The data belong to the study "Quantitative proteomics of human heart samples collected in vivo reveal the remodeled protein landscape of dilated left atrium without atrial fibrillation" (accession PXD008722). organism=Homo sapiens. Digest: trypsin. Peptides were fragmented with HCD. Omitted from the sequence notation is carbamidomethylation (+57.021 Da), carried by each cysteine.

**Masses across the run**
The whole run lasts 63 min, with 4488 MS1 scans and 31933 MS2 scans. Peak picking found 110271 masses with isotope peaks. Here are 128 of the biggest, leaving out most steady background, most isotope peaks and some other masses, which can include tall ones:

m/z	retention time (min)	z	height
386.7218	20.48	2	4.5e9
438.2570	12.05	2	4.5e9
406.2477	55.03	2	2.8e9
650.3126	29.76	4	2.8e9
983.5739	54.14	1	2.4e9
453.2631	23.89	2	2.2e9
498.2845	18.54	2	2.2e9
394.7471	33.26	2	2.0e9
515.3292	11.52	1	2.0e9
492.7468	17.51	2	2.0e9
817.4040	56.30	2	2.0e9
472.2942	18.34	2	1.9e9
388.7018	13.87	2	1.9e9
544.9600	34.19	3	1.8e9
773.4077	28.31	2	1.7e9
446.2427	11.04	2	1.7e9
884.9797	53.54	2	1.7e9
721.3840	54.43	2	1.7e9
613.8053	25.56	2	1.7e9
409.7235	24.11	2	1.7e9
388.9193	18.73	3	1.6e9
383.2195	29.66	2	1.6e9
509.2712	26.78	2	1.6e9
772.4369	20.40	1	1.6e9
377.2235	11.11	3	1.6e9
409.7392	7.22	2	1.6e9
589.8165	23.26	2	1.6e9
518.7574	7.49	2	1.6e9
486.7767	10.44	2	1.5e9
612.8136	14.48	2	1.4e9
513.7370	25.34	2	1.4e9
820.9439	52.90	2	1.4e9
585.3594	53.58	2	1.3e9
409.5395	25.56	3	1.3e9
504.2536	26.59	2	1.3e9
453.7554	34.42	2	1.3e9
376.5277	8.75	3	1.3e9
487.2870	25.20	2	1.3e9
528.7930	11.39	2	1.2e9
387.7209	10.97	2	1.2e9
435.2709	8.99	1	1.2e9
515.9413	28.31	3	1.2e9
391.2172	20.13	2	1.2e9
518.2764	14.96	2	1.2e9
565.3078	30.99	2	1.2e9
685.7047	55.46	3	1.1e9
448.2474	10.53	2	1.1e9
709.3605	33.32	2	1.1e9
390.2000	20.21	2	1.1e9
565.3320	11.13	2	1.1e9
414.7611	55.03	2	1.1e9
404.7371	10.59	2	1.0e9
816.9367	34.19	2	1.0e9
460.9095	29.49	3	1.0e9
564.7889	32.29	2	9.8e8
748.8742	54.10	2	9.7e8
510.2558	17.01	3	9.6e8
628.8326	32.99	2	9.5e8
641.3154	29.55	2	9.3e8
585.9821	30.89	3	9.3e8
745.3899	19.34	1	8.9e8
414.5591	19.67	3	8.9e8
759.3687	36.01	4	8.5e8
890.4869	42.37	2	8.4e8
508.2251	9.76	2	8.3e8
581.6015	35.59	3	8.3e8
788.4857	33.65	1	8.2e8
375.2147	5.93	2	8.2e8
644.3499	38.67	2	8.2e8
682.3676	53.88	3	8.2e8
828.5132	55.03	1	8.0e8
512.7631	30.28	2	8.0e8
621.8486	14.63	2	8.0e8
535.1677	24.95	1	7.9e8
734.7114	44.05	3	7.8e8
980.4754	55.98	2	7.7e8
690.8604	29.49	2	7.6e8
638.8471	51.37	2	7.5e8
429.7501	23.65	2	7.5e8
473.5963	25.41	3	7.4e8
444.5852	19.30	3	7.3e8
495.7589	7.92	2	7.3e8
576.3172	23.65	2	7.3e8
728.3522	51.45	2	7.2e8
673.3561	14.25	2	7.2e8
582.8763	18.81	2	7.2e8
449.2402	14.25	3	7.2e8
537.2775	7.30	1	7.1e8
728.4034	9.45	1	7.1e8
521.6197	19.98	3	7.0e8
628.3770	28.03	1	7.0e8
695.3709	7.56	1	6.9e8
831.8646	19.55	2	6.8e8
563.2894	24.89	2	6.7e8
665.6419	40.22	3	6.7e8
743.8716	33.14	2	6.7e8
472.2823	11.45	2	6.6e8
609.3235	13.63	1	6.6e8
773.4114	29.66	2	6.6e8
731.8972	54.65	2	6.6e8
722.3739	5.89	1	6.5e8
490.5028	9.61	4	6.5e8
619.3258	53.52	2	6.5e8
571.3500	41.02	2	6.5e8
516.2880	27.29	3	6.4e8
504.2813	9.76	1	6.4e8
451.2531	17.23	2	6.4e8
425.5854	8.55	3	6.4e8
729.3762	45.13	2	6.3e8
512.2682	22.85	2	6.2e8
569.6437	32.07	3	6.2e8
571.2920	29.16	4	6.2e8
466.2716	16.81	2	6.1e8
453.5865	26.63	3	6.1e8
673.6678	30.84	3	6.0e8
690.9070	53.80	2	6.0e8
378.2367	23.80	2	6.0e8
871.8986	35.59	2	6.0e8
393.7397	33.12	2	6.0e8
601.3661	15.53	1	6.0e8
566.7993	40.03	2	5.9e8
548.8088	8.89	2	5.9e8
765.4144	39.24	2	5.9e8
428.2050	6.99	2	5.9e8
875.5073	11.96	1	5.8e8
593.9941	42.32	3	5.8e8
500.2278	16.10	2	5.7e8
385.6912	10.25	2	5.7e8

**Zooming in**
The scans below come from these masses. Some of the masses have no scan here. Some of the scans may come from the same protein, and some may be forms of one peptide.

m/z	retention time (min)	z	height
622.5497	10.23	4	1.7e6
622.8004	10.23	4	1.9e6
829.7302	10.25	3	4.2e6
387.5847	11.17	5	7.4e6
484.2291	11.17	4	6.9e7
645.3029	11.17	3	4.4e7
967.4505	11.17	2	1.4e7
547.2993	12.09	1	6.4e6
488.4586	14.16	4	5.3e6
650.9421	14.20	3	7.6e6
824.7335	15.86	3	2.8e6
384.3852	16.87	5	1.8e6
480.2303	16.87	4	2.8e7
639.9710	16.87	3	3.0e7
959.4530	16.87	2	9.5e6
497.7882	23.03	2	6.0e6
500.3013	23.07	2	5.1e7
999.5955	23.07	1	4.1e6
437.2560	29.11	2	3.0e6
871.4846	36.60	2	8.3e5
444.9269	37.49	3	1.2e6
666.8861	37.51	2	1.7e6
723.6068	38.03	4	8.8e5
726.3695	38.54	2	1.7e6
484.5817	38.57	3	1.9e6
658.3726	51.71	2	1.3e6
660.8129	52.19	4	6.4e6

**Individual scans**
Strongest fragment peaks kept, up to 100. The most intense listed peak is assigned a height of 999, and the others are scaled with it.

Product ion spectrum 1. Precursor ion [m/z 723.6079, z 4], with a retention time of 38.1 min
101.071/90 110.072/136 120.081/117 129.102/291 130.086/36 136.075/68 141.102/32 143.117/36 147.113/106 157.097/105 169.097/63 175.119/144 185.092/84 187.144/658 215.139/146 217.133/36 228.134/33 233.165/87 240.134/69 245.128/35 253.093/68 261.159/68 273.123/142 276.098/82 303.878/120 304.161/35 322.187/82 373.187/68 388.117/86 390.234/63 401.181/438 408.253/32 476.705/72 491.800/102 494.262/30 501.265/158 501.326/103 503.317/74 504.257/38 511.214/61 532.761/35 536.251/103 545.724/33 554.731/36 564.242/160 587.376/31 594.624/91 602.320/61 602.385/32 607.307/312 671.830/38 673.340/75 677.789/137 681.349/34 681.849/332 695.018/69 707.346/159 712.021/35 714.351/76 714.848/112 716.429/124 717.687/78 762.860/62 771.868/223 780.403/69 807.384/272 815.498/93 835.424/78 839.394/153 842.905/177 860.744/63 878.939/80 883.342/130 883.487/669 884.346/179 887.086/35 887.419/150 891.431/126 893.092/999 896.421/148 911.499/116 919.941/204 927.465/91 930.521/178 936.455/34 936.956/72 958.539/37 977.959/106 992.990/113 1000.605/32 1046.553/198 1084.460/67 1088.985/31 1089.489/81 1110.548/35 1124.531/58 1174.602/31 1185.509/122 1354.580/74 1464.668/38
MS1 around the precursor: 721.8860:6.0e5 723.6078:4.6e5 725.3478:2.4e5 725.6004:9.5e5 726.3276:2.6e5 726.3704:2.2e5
Peak labels:
175.119 y1 +R
501.326 y4 +GLR
494.262 y8++
607.307 y10++ +PE
671.830 y11++ +E
707.346 y12++ +A
771.868 y13++ +E
807.384 y14++ +A
842.905 y15++ +A
891.431 y16++ +P
594.624 y16+++
919.941 y17++ +G
860.744 y24+++
893.092 y25+++ +P
215.139 b2 +TL
1110.548 b11
762.860 y13-H2O++
187.144 a2
240.134 int. PAA
110.072 imm H
120.081 imm F
Peptide matches: {"TLPNGRDALDGPAAEAEPEHSFDGLRR": "99%"}
From: Plectin (PLEC, Q15149)

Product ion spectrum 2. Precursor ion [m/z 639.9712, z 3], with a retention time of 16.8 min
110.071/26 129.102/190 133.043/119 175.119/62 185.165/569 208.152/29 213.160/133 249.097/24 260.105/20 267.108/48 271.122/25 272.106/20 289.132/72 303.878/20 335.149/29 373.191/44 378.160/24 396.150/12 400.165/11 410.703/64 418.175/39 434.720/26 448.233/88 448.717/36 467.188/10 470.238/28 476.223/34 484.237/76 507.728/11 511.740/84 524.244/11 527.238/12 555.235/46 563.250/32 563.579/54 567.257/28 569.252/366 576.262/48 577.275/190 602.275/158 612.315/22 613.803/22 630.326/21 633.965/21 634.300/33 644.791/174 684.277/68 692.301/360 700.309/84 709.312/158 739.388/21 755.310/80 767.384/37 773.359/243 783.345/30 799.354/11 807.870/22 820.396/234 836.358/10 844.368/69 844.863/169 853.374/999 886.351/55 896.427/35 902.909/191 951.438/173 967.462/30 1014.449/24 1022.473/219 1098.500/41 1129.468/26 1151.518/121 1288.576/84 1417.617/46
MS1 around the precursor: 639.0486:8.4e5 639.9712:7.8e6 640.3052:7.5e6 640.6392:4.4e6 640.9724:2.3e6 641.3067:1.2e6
Peak labels:
175.119 y1 +R
335.149 y2 +C
448.233 y3 +L
577.275 y4 +E
692.301 y5 +D
820.396 y6 +K
410.703 y6++
951.438 y7 +M
476.223 y7++
1022.473 y8 +A
511.740 y8++
1151.518 y9 +E
576.262 y9++
1288.576 y10 +H
644.791 y10++
1417.617 y11 +E
709.312 y11++
773.359 y12++ +K
853.374 y13++ +C
569.252 y13+++
902.909 y14++ +V
602.275 y14+++
213.160 b2 +LV
373.191 b3 +C
630.326 b5 +KE
767.384 b6 +H
896.427 b7 +E
448.717 b7++
967.462 b8 +A
484.237 b8++
1098.500 b9 +M
613.803 b10++ +K
567.257 y9-H2O++
700.309 y11-H2O++
844.368 y13-H2O++
844.863 y13-NH3++
612.315 b5-H2O
185.165 a2
739.388 a6
633.965 precursor-H2O+++
634.300 precursor-NH3+++
249.097 int. EH-H2O
260.105 int. VC
267.108 int. EH
289.132 int. CK
396.150 int. EHE
400.165 int. CKE-H2O
418.175 int. CKE
467.188 int. EHEA
524.244 int. KEHE
555.235 int. CKEH
110.071 imm H
133.043 imm C(cam)
Peptide matches: {"LVCKEHEAMKDELCR": "99%"}
From: Microfibrillar-associated protein 5 (MFAP5, Q13361)

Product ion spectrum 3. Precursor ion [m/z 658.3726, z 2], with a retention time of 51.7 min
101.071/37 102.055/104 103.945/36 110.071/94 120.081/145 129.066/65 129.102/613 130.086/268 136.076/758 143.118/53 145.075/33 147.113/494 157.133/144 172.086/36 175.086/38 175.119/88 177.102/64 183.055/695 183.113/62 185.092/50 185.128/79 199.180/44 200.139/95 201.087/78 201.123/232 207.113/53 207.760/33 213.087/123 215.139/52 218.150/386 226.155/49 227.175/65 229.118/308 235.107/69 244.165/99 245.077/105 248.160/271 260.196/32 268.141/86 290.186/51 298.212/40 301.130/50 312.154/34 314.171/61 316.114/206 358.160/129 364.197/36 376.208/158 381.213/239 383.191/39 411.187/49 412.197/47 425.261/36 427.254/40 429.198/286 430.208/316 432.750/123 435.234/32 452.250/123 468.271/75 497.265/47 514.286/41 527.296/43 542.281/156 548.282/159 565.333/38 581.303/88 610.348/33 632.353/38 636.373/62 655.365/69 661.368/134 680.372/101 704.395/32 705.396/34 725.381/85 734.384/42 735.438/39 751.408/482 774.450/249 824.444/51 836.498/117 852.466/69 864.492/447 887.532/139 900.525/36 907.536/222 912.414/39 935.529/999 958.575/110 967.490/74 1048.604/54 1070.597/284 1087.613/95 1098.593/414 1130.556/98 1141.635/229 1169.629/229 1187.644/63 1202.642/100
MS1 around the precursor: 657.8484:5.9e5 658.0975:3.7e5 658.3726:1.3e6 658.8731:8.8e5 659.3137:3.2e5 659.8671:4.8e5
Peak labels:
147.113 y1 +K
218.150 y2 +A
381.213 y3 +Y
452.250 y4 +A
565.333 y5 +L
636.373 y6 +A
735.438 y7 +V
1048.604 y10 +LAE
268.141 b2 +[Gln->pyro-Glu]-QR
581.303 b5 +LAE
680.372 b6 +V
751.408 b7 +A
376.208 b7++
864.492 b8 +L
432.750 b8++
935.529 b9 +A
468.271 b9++
1098.593 b10 +Y
1169.629 b11 +A
129.102 y1-H2O
130.086 y1-NH3
200.139 y2-H2O
201.123 y2-NH3
364.197 b3-NH3
435.234 b4-NH3
734.384 b7-NH3
836.498 a8
907.536 a9
1070.597 a10
1141.635 a11
157.133 int. LA-CO
185.128 int. LA
201.087 int. AE
207.113 int. AY-CO
229.118 int. EV
235.107 int. AY
314.171 int. LAE
101.071 imm Q
102.055 imm E
136.076 imm Y
Peptide matches: {"[Gln->pyro-Glu]-QRLAEVALAYAK": "98%"}
From: Delta-aminolevulinic acid dehydratase (ALAD, P13716)

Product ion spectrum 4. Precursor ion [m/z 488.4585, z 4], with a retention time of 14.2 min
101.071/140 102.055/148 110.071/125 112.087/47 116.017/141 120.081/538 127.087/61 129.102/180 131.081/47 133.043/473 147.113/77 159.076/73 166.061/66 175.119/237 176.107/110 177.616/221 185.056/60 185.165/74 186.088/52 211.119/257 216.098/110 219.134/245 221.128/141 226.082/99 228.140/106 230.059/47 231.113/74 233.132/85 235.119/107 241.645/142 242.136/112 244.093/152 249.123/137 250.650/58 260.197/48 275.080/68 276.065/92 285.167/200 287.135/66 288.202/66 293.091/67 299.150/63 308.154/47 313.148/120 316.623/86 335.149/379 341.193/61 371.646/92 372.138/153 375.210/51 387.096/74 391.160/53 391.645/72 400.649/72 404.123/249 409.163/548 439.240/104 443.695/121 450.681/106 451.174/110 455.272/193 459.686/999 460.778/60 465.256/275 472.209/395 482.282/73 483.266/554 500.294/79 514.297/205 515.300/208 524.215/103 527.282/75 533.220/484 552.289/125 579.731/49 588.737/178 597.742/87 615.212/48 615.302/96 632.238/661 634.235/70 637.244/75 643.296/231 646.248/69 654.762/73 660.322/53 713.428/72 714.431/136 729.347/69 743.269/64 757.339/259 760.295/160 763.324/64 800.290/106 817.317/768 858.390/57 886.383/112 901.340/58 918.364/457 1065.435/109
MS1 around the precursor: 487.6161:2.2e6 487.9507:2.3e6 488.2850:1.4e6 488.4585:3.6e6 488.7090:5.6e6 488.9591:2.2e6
Peak labels:
175.119 y1 +R
335.149 y2 +C
472.209 y3 +H
632.238 y4 +C
316.623 y4++
760.295 y5 +Q
817.317 y6 +G
409.163 y6++
918.364 y7 +T
459.686 y7++
1065.435 y8 +F
533.220 y8++
597.742 y9++ +E
654.762 y10++ +N
285.167 b3 +ARG
483.266 b5 +PT
242.136 b5++
643.296 b6 +C
757.339 b7 +N
886.383 b8 +E
443.695 b8++
615.212 y4-NH3
743.269 y5-NH3
372.138 y5-NH3++
800.290 y6-NH3
400.649 y6-NH3++
901.340 y7-NH3
450.681 y7-H2O++
451.174 y7-NH3++
524.215 y8-H2O++
588.737 y9-H2O++
646.248 y10-NH3++
211.119 b2-NH3
465.256 b5-H2O
233.132 b5-H2O++
313.148 b6-H2O++
455.272 a5
615.302 a6
729.347 a7
858.390 a8
131.081 int. TG-CO
159.076 int. TG
186.088 int. GQ
216.098 int. NE-CO
221.128 int. FT-CO
226.082 int. NE-H2O
231.113 int. FT-H2O
244.093 int. NE
249.123 int. FT
275.080 int. CN
287.135 int. TGQ
391.160 int. NEF
404.123 int. CNE
101.071 imm Q
102.055 imm E
110.071 imm H
112.087 imm R-NH3
120.081 imm F
133.043 imm C(cam)
Peptide matches: {"ARGPTCNEFTGQCHCR": "99%"}
From: Laminin subunit beta-2 (LAMB2, P55268)

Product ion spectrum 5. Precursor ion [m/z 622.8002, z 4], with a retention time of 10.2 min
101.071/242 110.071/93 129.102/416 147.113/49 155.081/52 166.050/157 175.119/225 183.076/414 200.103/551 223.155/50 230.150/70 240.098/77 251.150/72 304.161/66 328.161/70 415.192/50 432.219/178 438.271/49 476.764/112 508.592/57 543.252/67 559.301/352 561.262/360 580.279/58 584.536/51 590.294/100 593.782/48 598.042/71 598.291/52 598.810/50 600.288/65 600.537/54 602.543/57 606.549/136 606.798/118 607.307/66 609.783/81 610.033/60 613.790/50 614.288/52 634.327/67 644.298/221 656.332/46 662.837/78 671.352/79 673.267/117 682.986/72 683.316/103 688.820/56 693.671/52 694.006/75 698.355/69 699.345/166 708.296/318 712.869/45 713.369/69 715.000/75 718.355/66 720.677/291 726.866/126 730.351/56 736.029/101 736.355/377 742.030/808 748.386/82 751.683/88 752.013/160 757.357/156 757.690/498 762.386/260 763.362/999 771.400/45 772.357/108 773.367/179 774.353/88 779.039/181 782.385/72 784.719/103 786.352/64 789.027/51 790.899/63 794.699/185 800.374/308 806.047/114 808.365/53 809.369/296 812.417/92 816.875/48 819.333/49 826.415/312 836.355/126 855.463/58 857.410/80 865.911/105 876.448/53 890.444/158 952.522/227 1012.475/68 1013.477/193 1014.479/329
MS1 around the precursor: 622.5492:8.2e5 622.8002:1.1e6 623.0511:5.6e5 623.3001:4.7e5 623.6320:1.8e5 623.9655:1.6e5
Peak labels:
175.119 y1 +R
304.161 y2 +E
432.219 y3 +Q
561.262 y4 +E
708.296 y5 +M[Oxidation]
836.355 y6 +Q
688.820 y10++
816.875 y12++ +QQ
682.986 y15+++ +REE
720.677 y16+++ +L
763.362 y17+++ +Q
806.047 y18+++ +Q
200.103 b2 +AQ
328.161 b3 +Q
634.327 b10++
698.355 b11++ +Q
762.386 b12++ +Q
508.592 b12+++
826.415 b13++ +Q
890.444 b14++ +Q
415.192 y3-NH3
543.252 y4-H2O
644.298 y5-CH4SO
772.357 y6-CH4SO
819.333 y6-NH3
808.365 y12-NH3++
183.076 b2-NH3
606.549 precursor-CH4SO++++
101.071 imm Q
606.798 precursor-CH4SO++++ M+1
683.316 y15+++ M+1
773.367 y6-CH4SO M+1
Peptide matches: {"AQQLREEQQRQQQQM[Oxidation]EQER isolated at M+1": "99%"}
From: Plectin (PLEC, Q15149)

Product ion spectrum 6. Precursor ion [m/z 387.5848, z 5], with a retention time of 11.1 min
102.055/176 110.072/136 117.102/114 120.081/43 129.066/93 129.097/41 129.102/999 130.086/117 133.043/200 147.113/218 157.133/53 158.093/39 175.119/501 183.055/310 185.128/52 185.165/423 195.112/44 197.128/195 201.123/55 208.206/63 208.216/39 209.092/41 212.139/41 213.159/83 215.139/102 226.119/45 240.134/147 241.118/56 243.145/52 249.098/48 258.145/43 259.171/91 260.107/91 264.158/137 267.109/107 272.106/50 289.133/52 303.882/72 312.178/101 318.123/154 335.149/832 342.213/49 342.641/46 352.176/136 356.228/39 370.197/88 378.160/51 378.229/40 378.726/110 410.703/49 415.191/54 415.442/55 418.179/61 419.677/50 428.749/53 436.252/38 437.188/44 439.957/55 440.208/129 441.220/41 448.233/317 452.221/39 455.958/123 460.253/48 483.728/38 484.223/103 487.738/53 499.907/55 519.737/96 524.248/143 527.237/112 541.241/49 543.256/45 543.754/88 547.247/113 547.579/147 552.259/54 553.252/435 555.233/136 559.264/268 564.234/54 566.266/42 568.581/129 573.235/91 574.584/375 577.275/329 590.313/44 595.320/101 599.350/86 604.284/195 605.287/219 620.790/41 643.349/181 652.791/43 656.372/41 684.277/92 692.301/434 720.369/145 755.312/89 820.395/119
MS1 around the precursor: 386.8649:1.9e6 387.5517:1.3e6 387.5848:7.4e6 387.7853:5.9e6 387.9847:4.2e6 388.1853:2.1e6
Against scan 2, the neutral mass is about 16.00 Da heavier. Shared peaks include that scan's b2, y1, y2, y3, y4, y5, y6 and y6++. Moved by the same mass, divided by the ion's charge: scan 2's y7++ to 484.223, y8++ to 519.737, y10++ to 652.791, y13+++ to 574.584.
Peak labels:
175.119 y1 +R
335.149 y2 +C
448.233 y3 +L
577.275 y4 +E
692.301 y5 +D
820.395 y6 +K
410.703 y6++
484.223 y7++ +M[Oxidation]
519.737 y8++ +A
652.791 y10++ +HE
574.584 y13+++ +CKE
213.159 b2 +LV
158.093 y1-NH3
318.123 y2-NH3
559.264 y4-H2O
452.221 y7-CH4SO++
487.738 y8-CH4SO++
620.790 y10-CH4SO++
440.208 b7-NH3++
185.165 a2
524.248 int. KEHE
555.233 int. CKEH
102.055 imm E
110.072 imm H
133.043 imm C(cam)
Peptide matches: {"LVCKEHEAM[Oxidation]KDELCR": "99%"}
From: Microfibrillar-associated protein 5 (MFAP5, Q13361)

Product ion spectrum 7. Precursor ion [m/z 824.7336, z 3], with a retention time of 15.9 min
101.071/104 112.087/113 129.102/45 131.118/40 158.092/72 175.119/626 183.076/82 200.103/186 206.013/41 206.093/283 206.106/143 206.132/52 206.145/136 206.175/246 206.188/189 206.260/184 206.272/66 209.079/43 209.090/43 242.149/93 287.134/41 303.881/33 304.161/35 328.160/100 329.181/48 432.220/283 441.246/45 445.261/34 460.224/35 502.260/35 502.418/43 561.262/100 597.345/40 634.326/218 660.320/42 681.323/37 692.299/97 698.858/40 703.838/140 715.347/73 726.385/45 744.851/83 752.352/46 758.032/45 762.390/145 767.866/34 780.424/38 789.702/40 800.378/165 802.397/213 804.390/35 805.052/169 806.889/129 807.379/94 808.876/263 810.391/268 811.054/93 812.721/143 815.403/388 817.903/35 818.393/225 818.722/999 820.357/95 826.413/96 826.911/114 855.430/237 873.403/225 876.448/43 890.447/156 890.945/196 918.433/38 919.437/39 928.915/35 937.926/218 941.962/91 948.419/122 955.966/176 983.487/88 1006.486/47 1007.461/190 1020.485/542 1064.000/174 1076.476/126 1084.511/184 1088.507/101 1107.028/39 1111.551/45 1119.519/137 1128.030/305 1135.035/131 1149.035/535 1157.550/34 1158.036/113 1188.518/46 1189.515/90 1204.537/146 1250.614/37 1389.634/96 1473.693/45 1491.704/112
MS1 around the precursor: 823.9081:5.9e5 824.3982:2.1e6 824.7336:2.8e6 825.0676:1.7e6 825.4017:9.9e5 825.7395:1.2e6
Peak labels:
175.119 y1 +R
304.161 y2 +E
432.220 y3 +Q
561.262 y4 +E
692.299 y5 +M
820.357 y6 +Q
948.419 y7 +Q
1076.476 y8 +Q
1204.537 y9 +Q
744.851 y11++ +QR
808.876 y12++ +Q
873.403 y13++ +E
937.926 y14++ +E
715.347 y16+++ +LR
758.032 y17+++ +Q
200.103 b2 +AQ
328.160 b3 +Q
441.246 b4 +L
597.345 b5 +R
726.385 b6 +E
855.430 b7 +E
983.487 b8 +Q
1111.551 b9 +Q
634.326 b10++ +R
762.390 b12++ +QQ
826.413 b13++ +Q
890.447 b14++ +Q
955.966 b15++ +M
1020.485 b16++ +E
1084.511 b17++ +Q
1149.035 b18++ +E
158.092 y1-NH3
287.134 y2-NH3
928.915 y14-H2O++
1007.461 y15-NH3++
1064.000 y16-NH3++
1128.030 y17-NH3++
183.076 b2-NH3
1250.614 b10-NH3
817.903 b13-NH3++
818.393 precursor-H2O+++
818.722 precursor-NH3+++
242.149 int. QL
101.071 imm Q
112.087 imm R-NH3
826.911 b13++ M+1
890.945 b14++ M+1
Peptide matches: {"AQQLREEQQRQQQQMEQER isolated at M+1": "99%"}
From: Plectin (PLEC, Q15149)

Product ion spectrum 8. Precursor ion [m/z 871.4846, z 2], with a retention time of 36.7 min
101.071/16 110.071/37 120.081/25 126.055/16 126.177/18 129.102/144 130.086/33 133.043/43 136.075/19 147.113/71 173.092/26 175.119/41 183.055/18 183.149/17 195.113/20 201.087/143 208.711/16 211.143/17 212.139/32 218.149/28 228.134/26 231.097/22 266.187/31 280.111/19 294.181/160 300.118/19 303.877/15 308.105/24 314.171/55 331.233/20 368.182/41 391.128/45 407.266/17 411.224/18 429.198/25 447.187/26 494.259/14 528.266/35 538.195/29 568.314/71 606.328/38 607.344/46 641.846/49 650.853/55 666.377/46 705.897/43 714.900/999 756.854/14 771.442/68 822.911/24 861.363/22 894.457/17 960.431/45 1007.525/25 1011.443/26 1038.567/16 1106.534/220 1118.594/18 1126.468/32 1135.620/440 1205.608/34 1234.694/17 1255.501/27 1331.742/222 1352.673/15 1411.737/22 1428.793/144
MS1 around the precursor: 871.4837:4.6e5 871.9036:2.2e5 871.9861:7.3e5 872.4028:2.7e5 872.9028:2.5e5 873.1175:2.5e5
Peak labels:
147.113 y1 +K
218.149 y2 +A
331.233 y3 +L
1038.567 y11
1135.620 y12 +P
568.314 y12++
1234.694 y13 +V
1331.742 y14 +P
666.377 y14++
1428.793 y15 +P
714.900 y15++
771.442 y16++ +L
201.087 b2 +AE
314.171 b3 +L
411.224 b4 +P
607.344 b6 +PV
641.846 b14++
1411.737 b15 +E
129.102 y1-H2O
130.086 y1-NH3
1118.594 y12-NH3
705.897 y15-H2O++
173.092 a2
183.149 int. LP-CO
195.113 int. PP
211.143 int. LP
294.181 int. PPV
407.266 int. LPPV
Peptide matches: {"AELPPVPGGPRGPGELAK": "99%"}
From: Endonuclease G, mitochondrial (ENDOG, Q14249)

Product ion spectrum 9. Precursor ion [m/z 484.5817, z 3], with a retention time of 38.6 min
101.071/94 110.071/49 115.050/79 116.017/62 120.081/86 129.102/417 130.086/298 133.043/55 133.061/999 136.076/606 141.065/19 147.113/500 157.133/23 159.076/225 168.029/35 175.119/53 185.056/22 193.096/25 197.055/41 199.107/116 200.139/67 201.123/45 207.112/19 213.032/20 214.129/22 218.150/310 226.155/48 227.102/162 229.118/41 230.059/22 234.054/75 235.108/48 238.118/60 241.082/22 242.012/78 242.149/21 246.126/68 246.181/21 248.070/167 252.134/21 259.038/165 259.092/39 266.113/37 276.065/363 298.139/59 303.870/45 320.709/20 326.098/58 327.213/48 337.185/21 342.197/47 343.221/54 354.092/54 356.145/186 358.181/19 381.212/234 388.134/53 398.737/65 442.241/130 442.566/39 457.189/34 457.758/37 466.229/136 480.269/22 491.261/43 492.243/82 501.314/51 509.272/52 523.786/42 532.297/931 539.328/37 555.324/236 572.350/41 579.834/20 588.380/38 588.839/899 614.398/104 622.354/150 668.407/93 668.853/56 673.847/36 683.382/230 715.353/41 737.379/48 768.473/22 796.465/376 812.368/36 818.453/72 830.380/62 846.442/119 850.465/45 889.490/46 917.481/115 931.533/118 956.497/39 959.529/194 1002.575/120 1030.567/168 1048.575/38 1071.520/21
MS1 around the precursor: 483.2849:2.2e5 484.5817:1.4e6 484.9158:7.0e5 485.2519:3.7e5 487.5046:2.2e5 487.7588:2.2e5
Peak labels:
147.113 y1 +K
218.150 y2 +A
381.212 y3 +Y
509.272 y4 +Q
622.354 y5 +L
737.379 y6 +D
850.465 y7 +L
532.297 y9++ +GR
588.839 y10++ +L
668.853 y11++ +C
276.065 b2 +DC
715.353 b6
358.181 b6++
830.380 b7 +D
1071.520 b9 +LQ
129.102 y1-H2O
130.086 y1-NH3
200.139 y2-H2O
201.123 y2-NH3
491.261 y4-H2O
492.243 y4-NH3
523.786 y9-NH3++
579.834 y10-H2O++
812.368 b7-H2O
248.070 a2
207.112 int. YA-CO
214.129 int. GR
229.118 int. LD
235.108 int. YA
242.149 int. LQ
327.213 int. LGR
442.241 int. GRLD
101.071 imm Q
133.043 imm C(cam)
136.076 imm Y
Peptide matches: {"DCLGRLDLQYAK": "99%"}
From: Plectin (PLEC, Q15149)

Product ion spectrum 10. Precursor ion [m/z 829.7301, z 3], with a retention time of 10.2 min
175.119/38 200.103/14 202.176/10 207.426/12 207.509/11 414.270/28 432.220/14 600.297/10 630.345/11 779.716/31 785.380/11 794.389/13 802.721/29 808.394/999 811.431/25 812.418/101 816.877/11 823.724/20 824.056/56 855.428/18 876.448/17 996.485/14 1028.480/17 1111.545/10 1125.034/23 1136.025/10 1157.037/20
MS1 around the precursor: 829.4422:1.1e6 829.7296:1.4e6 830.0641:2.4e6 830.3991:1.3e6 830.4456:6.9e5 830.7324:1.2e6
Peak labels:
175.119 y1 +R
432.220 y3 +QE
816.877 y12++
200.103 b2 +AQ
855.428 b7
1111.545 b9 +QQ
1028.480 b16++
1157.037 b18++ +QE
1136.025 y17-NH3++
808.394 precursor-CH4SO+++
823.724 precursor-H2O+++
824.056 precursor-NH3+++
Peptide matches: {"AQQLREEQQRQQQQM[Oxidation]EQER": "90%"}
From: Plectin (PLEC, Q15149)

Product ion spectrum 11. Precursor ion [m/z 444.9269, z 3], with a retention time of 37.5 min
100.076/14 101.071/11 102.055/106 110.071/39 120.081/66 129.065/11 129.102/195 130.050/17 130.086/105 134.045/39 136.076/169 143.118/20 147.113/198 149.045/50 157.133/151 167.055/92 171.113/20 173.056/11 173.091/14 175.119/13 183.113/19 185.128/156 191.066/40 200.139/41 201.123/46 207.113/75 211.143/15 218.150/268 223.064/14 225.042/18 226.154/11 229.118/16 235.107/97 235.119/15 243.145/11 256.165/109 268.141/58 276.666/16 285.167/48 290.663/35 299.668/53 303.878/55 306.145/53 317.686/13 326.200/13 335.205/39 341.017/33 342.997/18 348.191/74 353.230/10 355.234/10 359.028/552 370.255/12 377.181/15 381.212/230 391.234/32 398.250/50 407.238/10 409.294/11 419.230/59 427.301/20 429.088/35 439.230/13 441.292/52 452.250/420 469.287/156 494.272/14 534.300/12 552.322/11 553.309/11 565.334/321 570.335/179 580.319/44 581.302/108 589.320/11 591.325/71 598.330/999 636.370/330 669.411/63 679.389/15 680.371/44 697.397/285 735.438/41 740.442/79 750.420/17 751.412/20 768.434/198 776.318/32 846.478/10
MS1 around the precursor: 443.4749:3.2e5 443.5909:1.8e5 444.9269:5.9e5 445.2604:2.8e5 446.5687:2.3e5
Against scan 3, the neutral mass is about 17.03 Da heavier. Shared peaks include scan 3's y1, y2, y3, y4, y5, y6 and y7. Shifted by that mass: scan 3's b2 to 285.167, b5 to 598.330, b6 to 697.397, b7 to 768.434.
Peak labels:
147.113 y1 +K
218.150 y2 +A
381.212 y3 +Y
452.250 y4 +A
565.334 y5 +L
636.370 y6 +A
735.438 y7 +V
285.167 b2 +QR
398.250 b3 +L
469.287 b4 +A
598.330 b5 +E
299.668 b5++
697.397 b6 +V
768.434 b7 +A
129.102 y1-H2O
130.086 y1-NH3
200.139 y2-H2O
201.123 y2-NH3
846.478 y8-H2O
268.141 b2-NH3
580.319 b5-H2O
581.302 b5-NH3
290.663 b5-H2O++
679.389 b6-H2O
680.371 b6-NH3
750.420 b7-H2O
751.412 b7-NH3
101.071 a1
370.255 a3
441.292 a4
570.335 a5
740.442 a7
143.118 int. VA-CO
157.133 int. LA-CO
171.113 int. VA
185.128 int. LA
207.113 int. AY-CO
229.118 int. EV
235.107 int. AY
256.165 int. ALA
306.145 int. AYA
348.191 int. LAY
355.234 int. VALA
419.230 int. ALAY
102.055 imm E
136.076 imm Y
Peptide matches: {"QRLAEVALAYAK": "99%"}
From: Delta-aminolevulinic acid dehydratase (ALAD, P13716)

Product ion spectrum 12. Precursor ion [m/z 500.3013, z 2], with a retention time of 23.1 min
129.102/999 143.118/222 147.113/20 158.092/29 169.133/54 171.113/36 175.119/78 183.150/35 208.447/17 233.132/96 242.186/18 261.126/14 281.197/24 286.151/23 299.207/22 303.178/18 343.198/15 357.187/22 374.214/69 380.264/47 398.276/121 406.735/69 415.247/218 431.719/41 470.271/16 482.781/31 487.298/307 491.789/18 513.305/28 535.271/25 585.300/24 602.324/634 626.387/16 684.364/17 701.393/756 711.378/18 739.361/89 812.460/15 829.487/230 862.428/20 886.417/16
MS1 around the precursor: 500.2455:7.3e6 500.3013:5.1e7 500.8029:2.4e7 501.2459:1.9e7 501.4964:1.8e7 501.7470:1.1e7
Peak labels:
175.119 y1 +R
303.178 y2 +Q
374.214 y3 +A
487.298 y4 +L
602.324 y5 +D
701.393 y6 +V
829.487 y7 +K
415.247 y7++
171.113 b2 +GL
299.207 b3 +K
398.276 b4 +V
513.305 b5 +D
626.387 b6 +L
158.092 y1-NH3
286.151 y2-NH3
357.187 y3-NH3
470.271 y4-NH3
585.300 y5-NH3
684.364 y6-NH3
812.460 y7-NH3
406.735 y7-NH3++
281.197 b3-H2O
380.264 b4-H2O
143.118 a2
491.789 precursor-NH3++
242.186 int. LK
343.198 int. KVD
Peptide matches: {"GLKVDLAQR": "99%"}
From: Heterogeneous nuclear ribonucleoprotein U-like protein 2 (HNRNPUL2, Q1KMD3)

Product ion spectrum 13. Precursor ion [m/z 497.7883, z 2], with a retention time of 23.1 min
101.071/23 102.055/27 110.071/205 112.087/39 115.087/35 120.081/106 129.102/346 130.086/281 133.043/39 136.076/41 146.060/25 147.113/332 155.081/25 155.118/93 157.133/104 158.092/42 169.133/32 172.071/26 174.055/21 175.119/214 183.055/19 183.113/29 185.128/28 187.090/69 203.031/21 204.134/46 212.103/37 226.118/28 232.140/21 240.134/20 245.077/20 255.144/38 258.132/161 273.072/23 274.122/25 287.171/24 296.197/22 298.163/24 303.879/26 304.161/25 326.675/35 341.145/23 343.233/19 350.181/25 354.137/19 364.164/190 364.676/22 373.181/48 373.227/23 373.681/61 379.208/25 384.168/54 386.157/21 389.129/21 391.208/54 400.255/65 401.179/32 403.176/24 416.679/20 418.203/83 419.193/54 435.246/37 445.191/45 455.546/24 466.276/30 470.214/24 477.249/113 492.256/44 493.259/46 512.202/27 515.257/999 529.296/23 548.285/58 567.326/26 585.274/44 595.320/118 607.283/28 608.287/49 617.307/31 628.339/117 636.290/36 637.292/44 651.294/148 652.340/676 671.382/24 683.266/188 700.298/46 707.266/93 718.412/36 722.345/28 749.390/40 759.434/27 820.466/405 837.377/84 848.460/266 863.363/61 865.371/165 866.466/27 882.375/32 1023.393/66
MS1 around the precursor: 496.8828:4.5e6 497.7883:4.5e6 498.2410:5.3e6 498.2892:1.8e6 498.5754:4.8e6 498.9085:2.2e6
Peak labels:
147.113 y1 +K
343.233 y3 +PV
400.255 y4 +G
529.296 y5 +E
466.276 b4
595.320 b5 +E
298.163 b5++
652.340 b6 +G
326.675 b6++
749.390 b7 +P
848.460 b8 +V
129.102 y1-H2O
130.086 y1-NH3
350.181 b3-NH3
183.113 a2
567.326 a5
820.466 a8
101.071 imm Q
102.055 imm E
112.087 imm R-NH3
Peptide matches: {"[Gln->pyro-Glu]-QVRVEGPVK": "98%"}
From: Pyridoxine-5'-phosphate oxidase (PNPO, Q9NVS9)

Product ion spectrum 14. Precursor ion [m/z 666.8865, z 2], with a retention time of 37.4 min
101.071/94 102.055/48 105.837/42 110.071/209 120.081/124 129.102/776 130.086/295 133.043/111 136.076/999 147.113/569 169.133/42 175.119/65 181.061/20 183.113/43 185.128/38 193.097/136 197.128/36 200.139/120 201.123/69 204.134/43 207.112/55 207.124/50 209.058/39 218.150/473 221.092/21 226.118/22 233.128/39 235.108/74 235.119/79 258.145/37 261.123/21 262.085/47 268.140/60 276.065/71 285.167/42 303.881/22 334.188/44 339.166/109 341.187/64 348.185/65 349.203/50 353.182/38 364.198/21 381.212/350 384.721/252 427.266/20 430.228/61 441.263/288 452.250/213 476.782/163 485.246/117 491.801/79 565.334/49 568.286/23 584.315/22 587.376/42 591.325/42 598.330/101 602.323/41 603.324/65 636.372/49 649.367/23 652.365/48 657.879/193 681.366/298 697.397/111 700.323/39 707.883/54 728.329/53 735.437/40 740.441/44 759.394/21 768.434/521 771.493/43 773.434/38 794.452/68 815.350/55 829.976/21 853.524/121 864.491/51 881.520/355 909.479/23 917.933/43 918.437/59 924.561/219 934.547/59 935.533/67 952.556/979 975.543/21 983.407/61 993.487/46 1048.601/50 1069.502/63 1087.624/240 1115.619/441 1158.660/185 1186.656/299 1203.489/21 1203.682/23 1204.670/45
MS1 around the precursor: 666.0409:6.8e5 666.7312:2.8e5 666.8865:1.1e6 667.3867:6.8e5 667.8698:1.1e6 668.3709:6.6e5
Same neutral mass as scan 11, in a different charge state and at about the same time. The peaks in common include that scan's b7, y1, y2, y3, y4, y5, y6 and y7.
Peak labels:
147.113 y1 +K
218.150 y2 +A
381.212 y3 +Y
452.250 y4 +A
565.334 y5 +L
636.372 y6 +A
735.437 y7 +V
1048.601 y10 +LAE
285.167 b2 +QR
598.330 b5 +LAE
697.397 b6 +V
349.203 b6++
768.434 b7 +A
384.721 b7++
881.520 b8 +L
441.263 b8++
952.556 b9 +A
476.782 b9++
1115.619 b10 +Y
1186.656 b11 +A
129.102 y1-H2O
130.086 y1-NH3
200.139 y2-H2O
201.123 y2-NH3
268.140 b2-NH3
934.547 b9-H2O
101.071 a1
740.441 a7
853.524 a8
924.561 a9
1087.624 a10
1158.660 a11
657.879 precursor-H2O++
185.128 int. LA
207.112 int. AY-CO
235.108 int. AY
102.055 imm E
136.076 imm Y
Peptide matches: {"QRLAEVALAYAK": "99%"}
From: Delta-aminolevulinic acid dehydratase (ALAD, P13716)

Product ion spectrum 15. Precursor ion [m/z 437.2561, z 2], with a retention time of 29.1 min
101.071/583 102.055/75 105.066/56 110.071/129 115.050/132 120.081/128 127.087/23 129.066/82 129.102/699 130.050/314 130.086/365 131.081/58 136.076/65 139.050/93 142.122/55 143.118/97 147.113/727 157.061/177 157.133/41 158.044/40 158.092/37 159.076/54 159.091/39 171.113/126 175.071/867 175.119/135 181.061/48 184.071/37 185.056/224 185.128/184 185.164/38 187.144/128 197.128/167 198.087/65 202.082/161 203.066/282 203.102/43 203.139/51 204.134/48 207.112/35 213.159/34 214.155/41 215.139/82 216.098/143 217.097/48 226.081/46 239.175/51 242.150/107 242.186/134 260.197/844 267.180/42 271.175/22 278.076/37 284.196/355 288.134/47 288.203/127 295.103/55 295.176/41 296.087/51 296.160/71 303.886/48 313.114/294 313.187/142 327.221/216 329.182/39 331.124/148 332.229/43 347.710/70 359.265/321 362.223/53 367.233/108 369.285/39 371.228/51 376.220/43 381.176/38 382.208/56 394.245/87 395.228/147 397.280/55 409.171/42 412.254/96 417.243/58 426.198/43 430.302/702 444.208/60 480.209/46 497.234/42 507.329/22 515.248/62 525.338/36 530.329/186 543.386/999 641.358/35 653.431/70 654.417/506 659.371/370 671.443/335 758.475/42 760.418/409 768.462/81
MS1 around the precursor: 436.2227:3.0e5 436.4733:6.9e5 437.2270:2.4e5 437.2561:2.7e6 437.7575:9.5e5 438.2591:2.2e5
Peak labels:
147.113 y1 +K
260.197 y2 +L
359.265 y3 +V
430.302 y4 +A
543.386 y5 +L
671.443 y6 +Q
758.475 y7 +S
203.066 b2 +DS
331.124 b3 +Q
444.208 b4 +L
515.248 b5 +A
129.102 y1-H2O
130.086 y1-NH3
242.186 y2-H2O
654.417 y6-NH3
371.228 y7-NH3++
185.056 b2-H2O
313.114 b3-H2O
426.198 b4-H2O
497.234 b5-H2O
175.071 a2
143.118 int. AV-CO
157.133 int. LA-CO
171.113 int. AV
185.128 int. LA
185.164 int. VL-CO
198.087 int. SQ-H2O
213.159 int. VL
214.155 int. QL-CO
216.098 int. SQ
242.150 int. QL
284.196 int. LAV
313.187 int. QLA
329.182 int. SQL
397.280 int. LAVL
412.254 int. QLAV
101.071 imm Q
Peptide matches: {"DSQLAVLK": "99%"}
From: Golgin subfamily A member 5 (GOLGA5, Q8TBA6)

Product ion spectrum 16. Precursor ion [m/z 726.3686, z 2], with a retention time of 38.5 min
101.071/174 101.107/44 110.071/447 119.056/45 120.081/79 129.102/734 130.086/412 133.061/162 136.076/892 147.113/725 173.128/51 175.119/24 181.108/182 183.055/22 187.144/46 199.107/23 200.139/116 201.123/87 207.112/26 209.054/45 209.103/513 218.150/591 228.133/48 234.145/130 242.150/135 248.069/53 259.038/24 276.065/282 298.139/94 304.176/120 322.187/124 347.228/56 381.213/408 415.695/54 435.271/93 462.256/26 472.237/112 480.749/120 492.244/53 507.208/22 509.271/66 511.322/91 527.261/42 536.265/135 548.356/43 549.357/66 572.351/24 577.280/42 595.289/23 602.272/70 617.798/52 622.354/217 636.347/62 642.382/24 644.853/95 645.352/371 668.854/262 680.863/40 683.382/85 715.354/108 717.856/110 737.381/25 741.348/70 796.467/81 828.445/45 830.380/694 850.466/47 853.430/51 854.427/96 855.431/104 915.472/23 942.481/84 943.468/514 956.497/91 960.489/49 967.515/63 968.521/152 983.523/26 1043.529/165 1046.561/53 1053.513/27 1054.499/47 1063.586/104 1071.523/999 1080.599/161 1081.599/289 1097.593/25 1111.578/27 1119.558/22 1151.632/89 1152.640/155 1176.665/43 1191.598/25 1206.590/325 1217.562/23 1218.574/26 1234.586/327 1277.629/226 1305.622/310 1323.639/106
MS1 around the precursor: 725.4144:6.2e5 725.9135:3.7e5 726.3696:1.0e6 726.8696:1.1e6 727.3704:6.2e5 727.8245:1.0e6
The same neutral mass as scan 9, at another charge and at about the same time. Recurring here: scan 9's y1, y2, y3, y4, y5, y6, y7 and y11++.
Peak labels:
147.113 y1 +K
218.150 y2 +A
381.213 y3 +Y
509.271 y4 +Q
622.354 y5 +L
737.381 y6 +D
850.466 y7 +L
1063.586 y9 +GR
1176.665 y10 +L
668.854 y11++ +C
276.065 b2 +DC
602.272 b5 +LGR
715.354 b6 +L
830.380 b7 +D
415.695 b7++
943.468 b8 +L
472.237 b8++
1071.523 b9 +Q
536.265 b9++
1234.586 b10 +Y
617.798 b10++
1305.622 b11 +A
129.102 y1-H2O
130.086 y1-NH3
200.139 y2-H2O
201.123 y2-NH3
492.244 y4-NH3
1046.561 y9-NH3
1053.513 b9-H2O
1054.499 b9-NH3
527.261 b9-H2O++
1217.562 b10-NH3
248.069 a2
915.472 a8
1043.529 a9
1206.590 a10
1277.629 a11
717.856 precursor-NH3++
242.150 int. LQ
101.071 imm Q
101.107 imm K
136.076 imm Y
1218.574 b10-NH3 M+1
Peptide matches: {"DCLGRLDLQYAK": "99%"}
From: Plectin (PLEC, Q15149)

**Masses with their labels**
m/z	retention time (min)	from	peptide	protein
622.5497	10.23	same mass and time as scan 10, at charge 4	AQQLREEQQRQQQQM[Oxidation]EQER	PLEC
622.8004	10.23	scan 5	AQQLREEQQRQQQQM[Oxidation]EQER isolated at M+1	PLEC
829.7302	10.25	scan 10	AQQLREEQQRQQQQM[Oxidation]EQER	PLEC
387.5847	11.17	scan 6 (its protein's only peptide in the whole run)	LVCKEHEAM[Oxidation]KDELCR	MFAP5 (rests on one peptide)
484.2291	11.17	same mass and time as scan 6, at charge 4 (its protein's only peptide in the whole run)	LVCKEHEAM[Oxidation]KDELCR	MFAP5 (rests on one peptide)
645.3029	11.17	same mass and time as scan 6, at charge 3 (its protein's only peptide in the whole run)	LVCKEHEAM[Oxidation]KDELCR	MFAP5 (rests on one peptide)
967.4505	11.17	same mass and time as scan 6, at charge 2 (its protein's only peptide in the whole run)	LVCKEHEAM[Oxidation]KDELCR	MFAP5 (rests on one peptide)
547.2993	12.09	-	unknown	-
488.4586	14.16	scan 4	ARGPTCNEFTGQCHCR	LAMB2
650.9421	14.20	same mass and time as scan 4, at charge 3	ARGPTCNEFTGQCHCR	LAMB2
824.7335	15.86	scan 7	AQQLREEQQRQQQQMEQER isolated at M+1	PLEC
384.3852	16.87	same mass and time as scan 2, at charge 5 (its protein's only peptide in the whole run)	LVCKEHEAMKDELCR	MFAP5 (rests on one peptide)
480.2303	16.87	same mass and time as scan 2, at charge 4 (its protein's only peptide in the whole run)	LVCKEHEAMKDELCR	MFAP5 (rests on one peptide)
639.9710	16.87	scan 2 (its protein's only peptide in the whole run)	LVCKEHEAMKDELCR	MFAP5 (rests on one peptide)
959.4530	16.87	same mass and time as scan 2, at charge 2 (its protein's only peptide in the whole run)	LVCKEHEAMKDELCR	MFAP5 (rests on one peptide)
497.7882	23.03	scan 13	[Gln->pyro-Glu]-QVRVEGPVK	PNPO
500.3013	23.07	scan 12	GLKVDLAQR	HNRNPUL2
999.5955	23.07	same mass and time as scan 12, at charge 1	GLKVDLAQR	HNRNPUL2
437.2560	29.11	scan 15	DSQLAVLK	GOLGA5
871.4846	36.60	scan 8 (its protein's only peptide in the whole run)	AELPPVPGGPRGPGELAK	ENDOG (rests on one peptide)
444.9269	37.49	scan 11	QRLAEVALAYAK	ALAD
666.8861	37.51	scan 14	QRLAEVALAYAK	ALAD
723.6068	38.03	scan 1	TLPNGRDALDGPAAEAEPEHSFDGLRR	PLEC
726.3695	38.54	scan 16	DCLGRLDLQYAK	PLEC
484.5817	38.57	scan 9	DCLGRLDLQYAK	PLEC
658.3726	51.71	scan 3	[Gln->pyro-Glu]-QRLAEVALAYAK	ALAD
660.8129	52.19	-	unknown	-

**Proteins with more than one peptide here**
- Scans 1, 5, 7, 9, 10 and 16: 3 peptides of Plectin (PLEC, Q15149). These scans cover residues 729-740, 2664-2682 and 2762-2788 of its 4684 residues.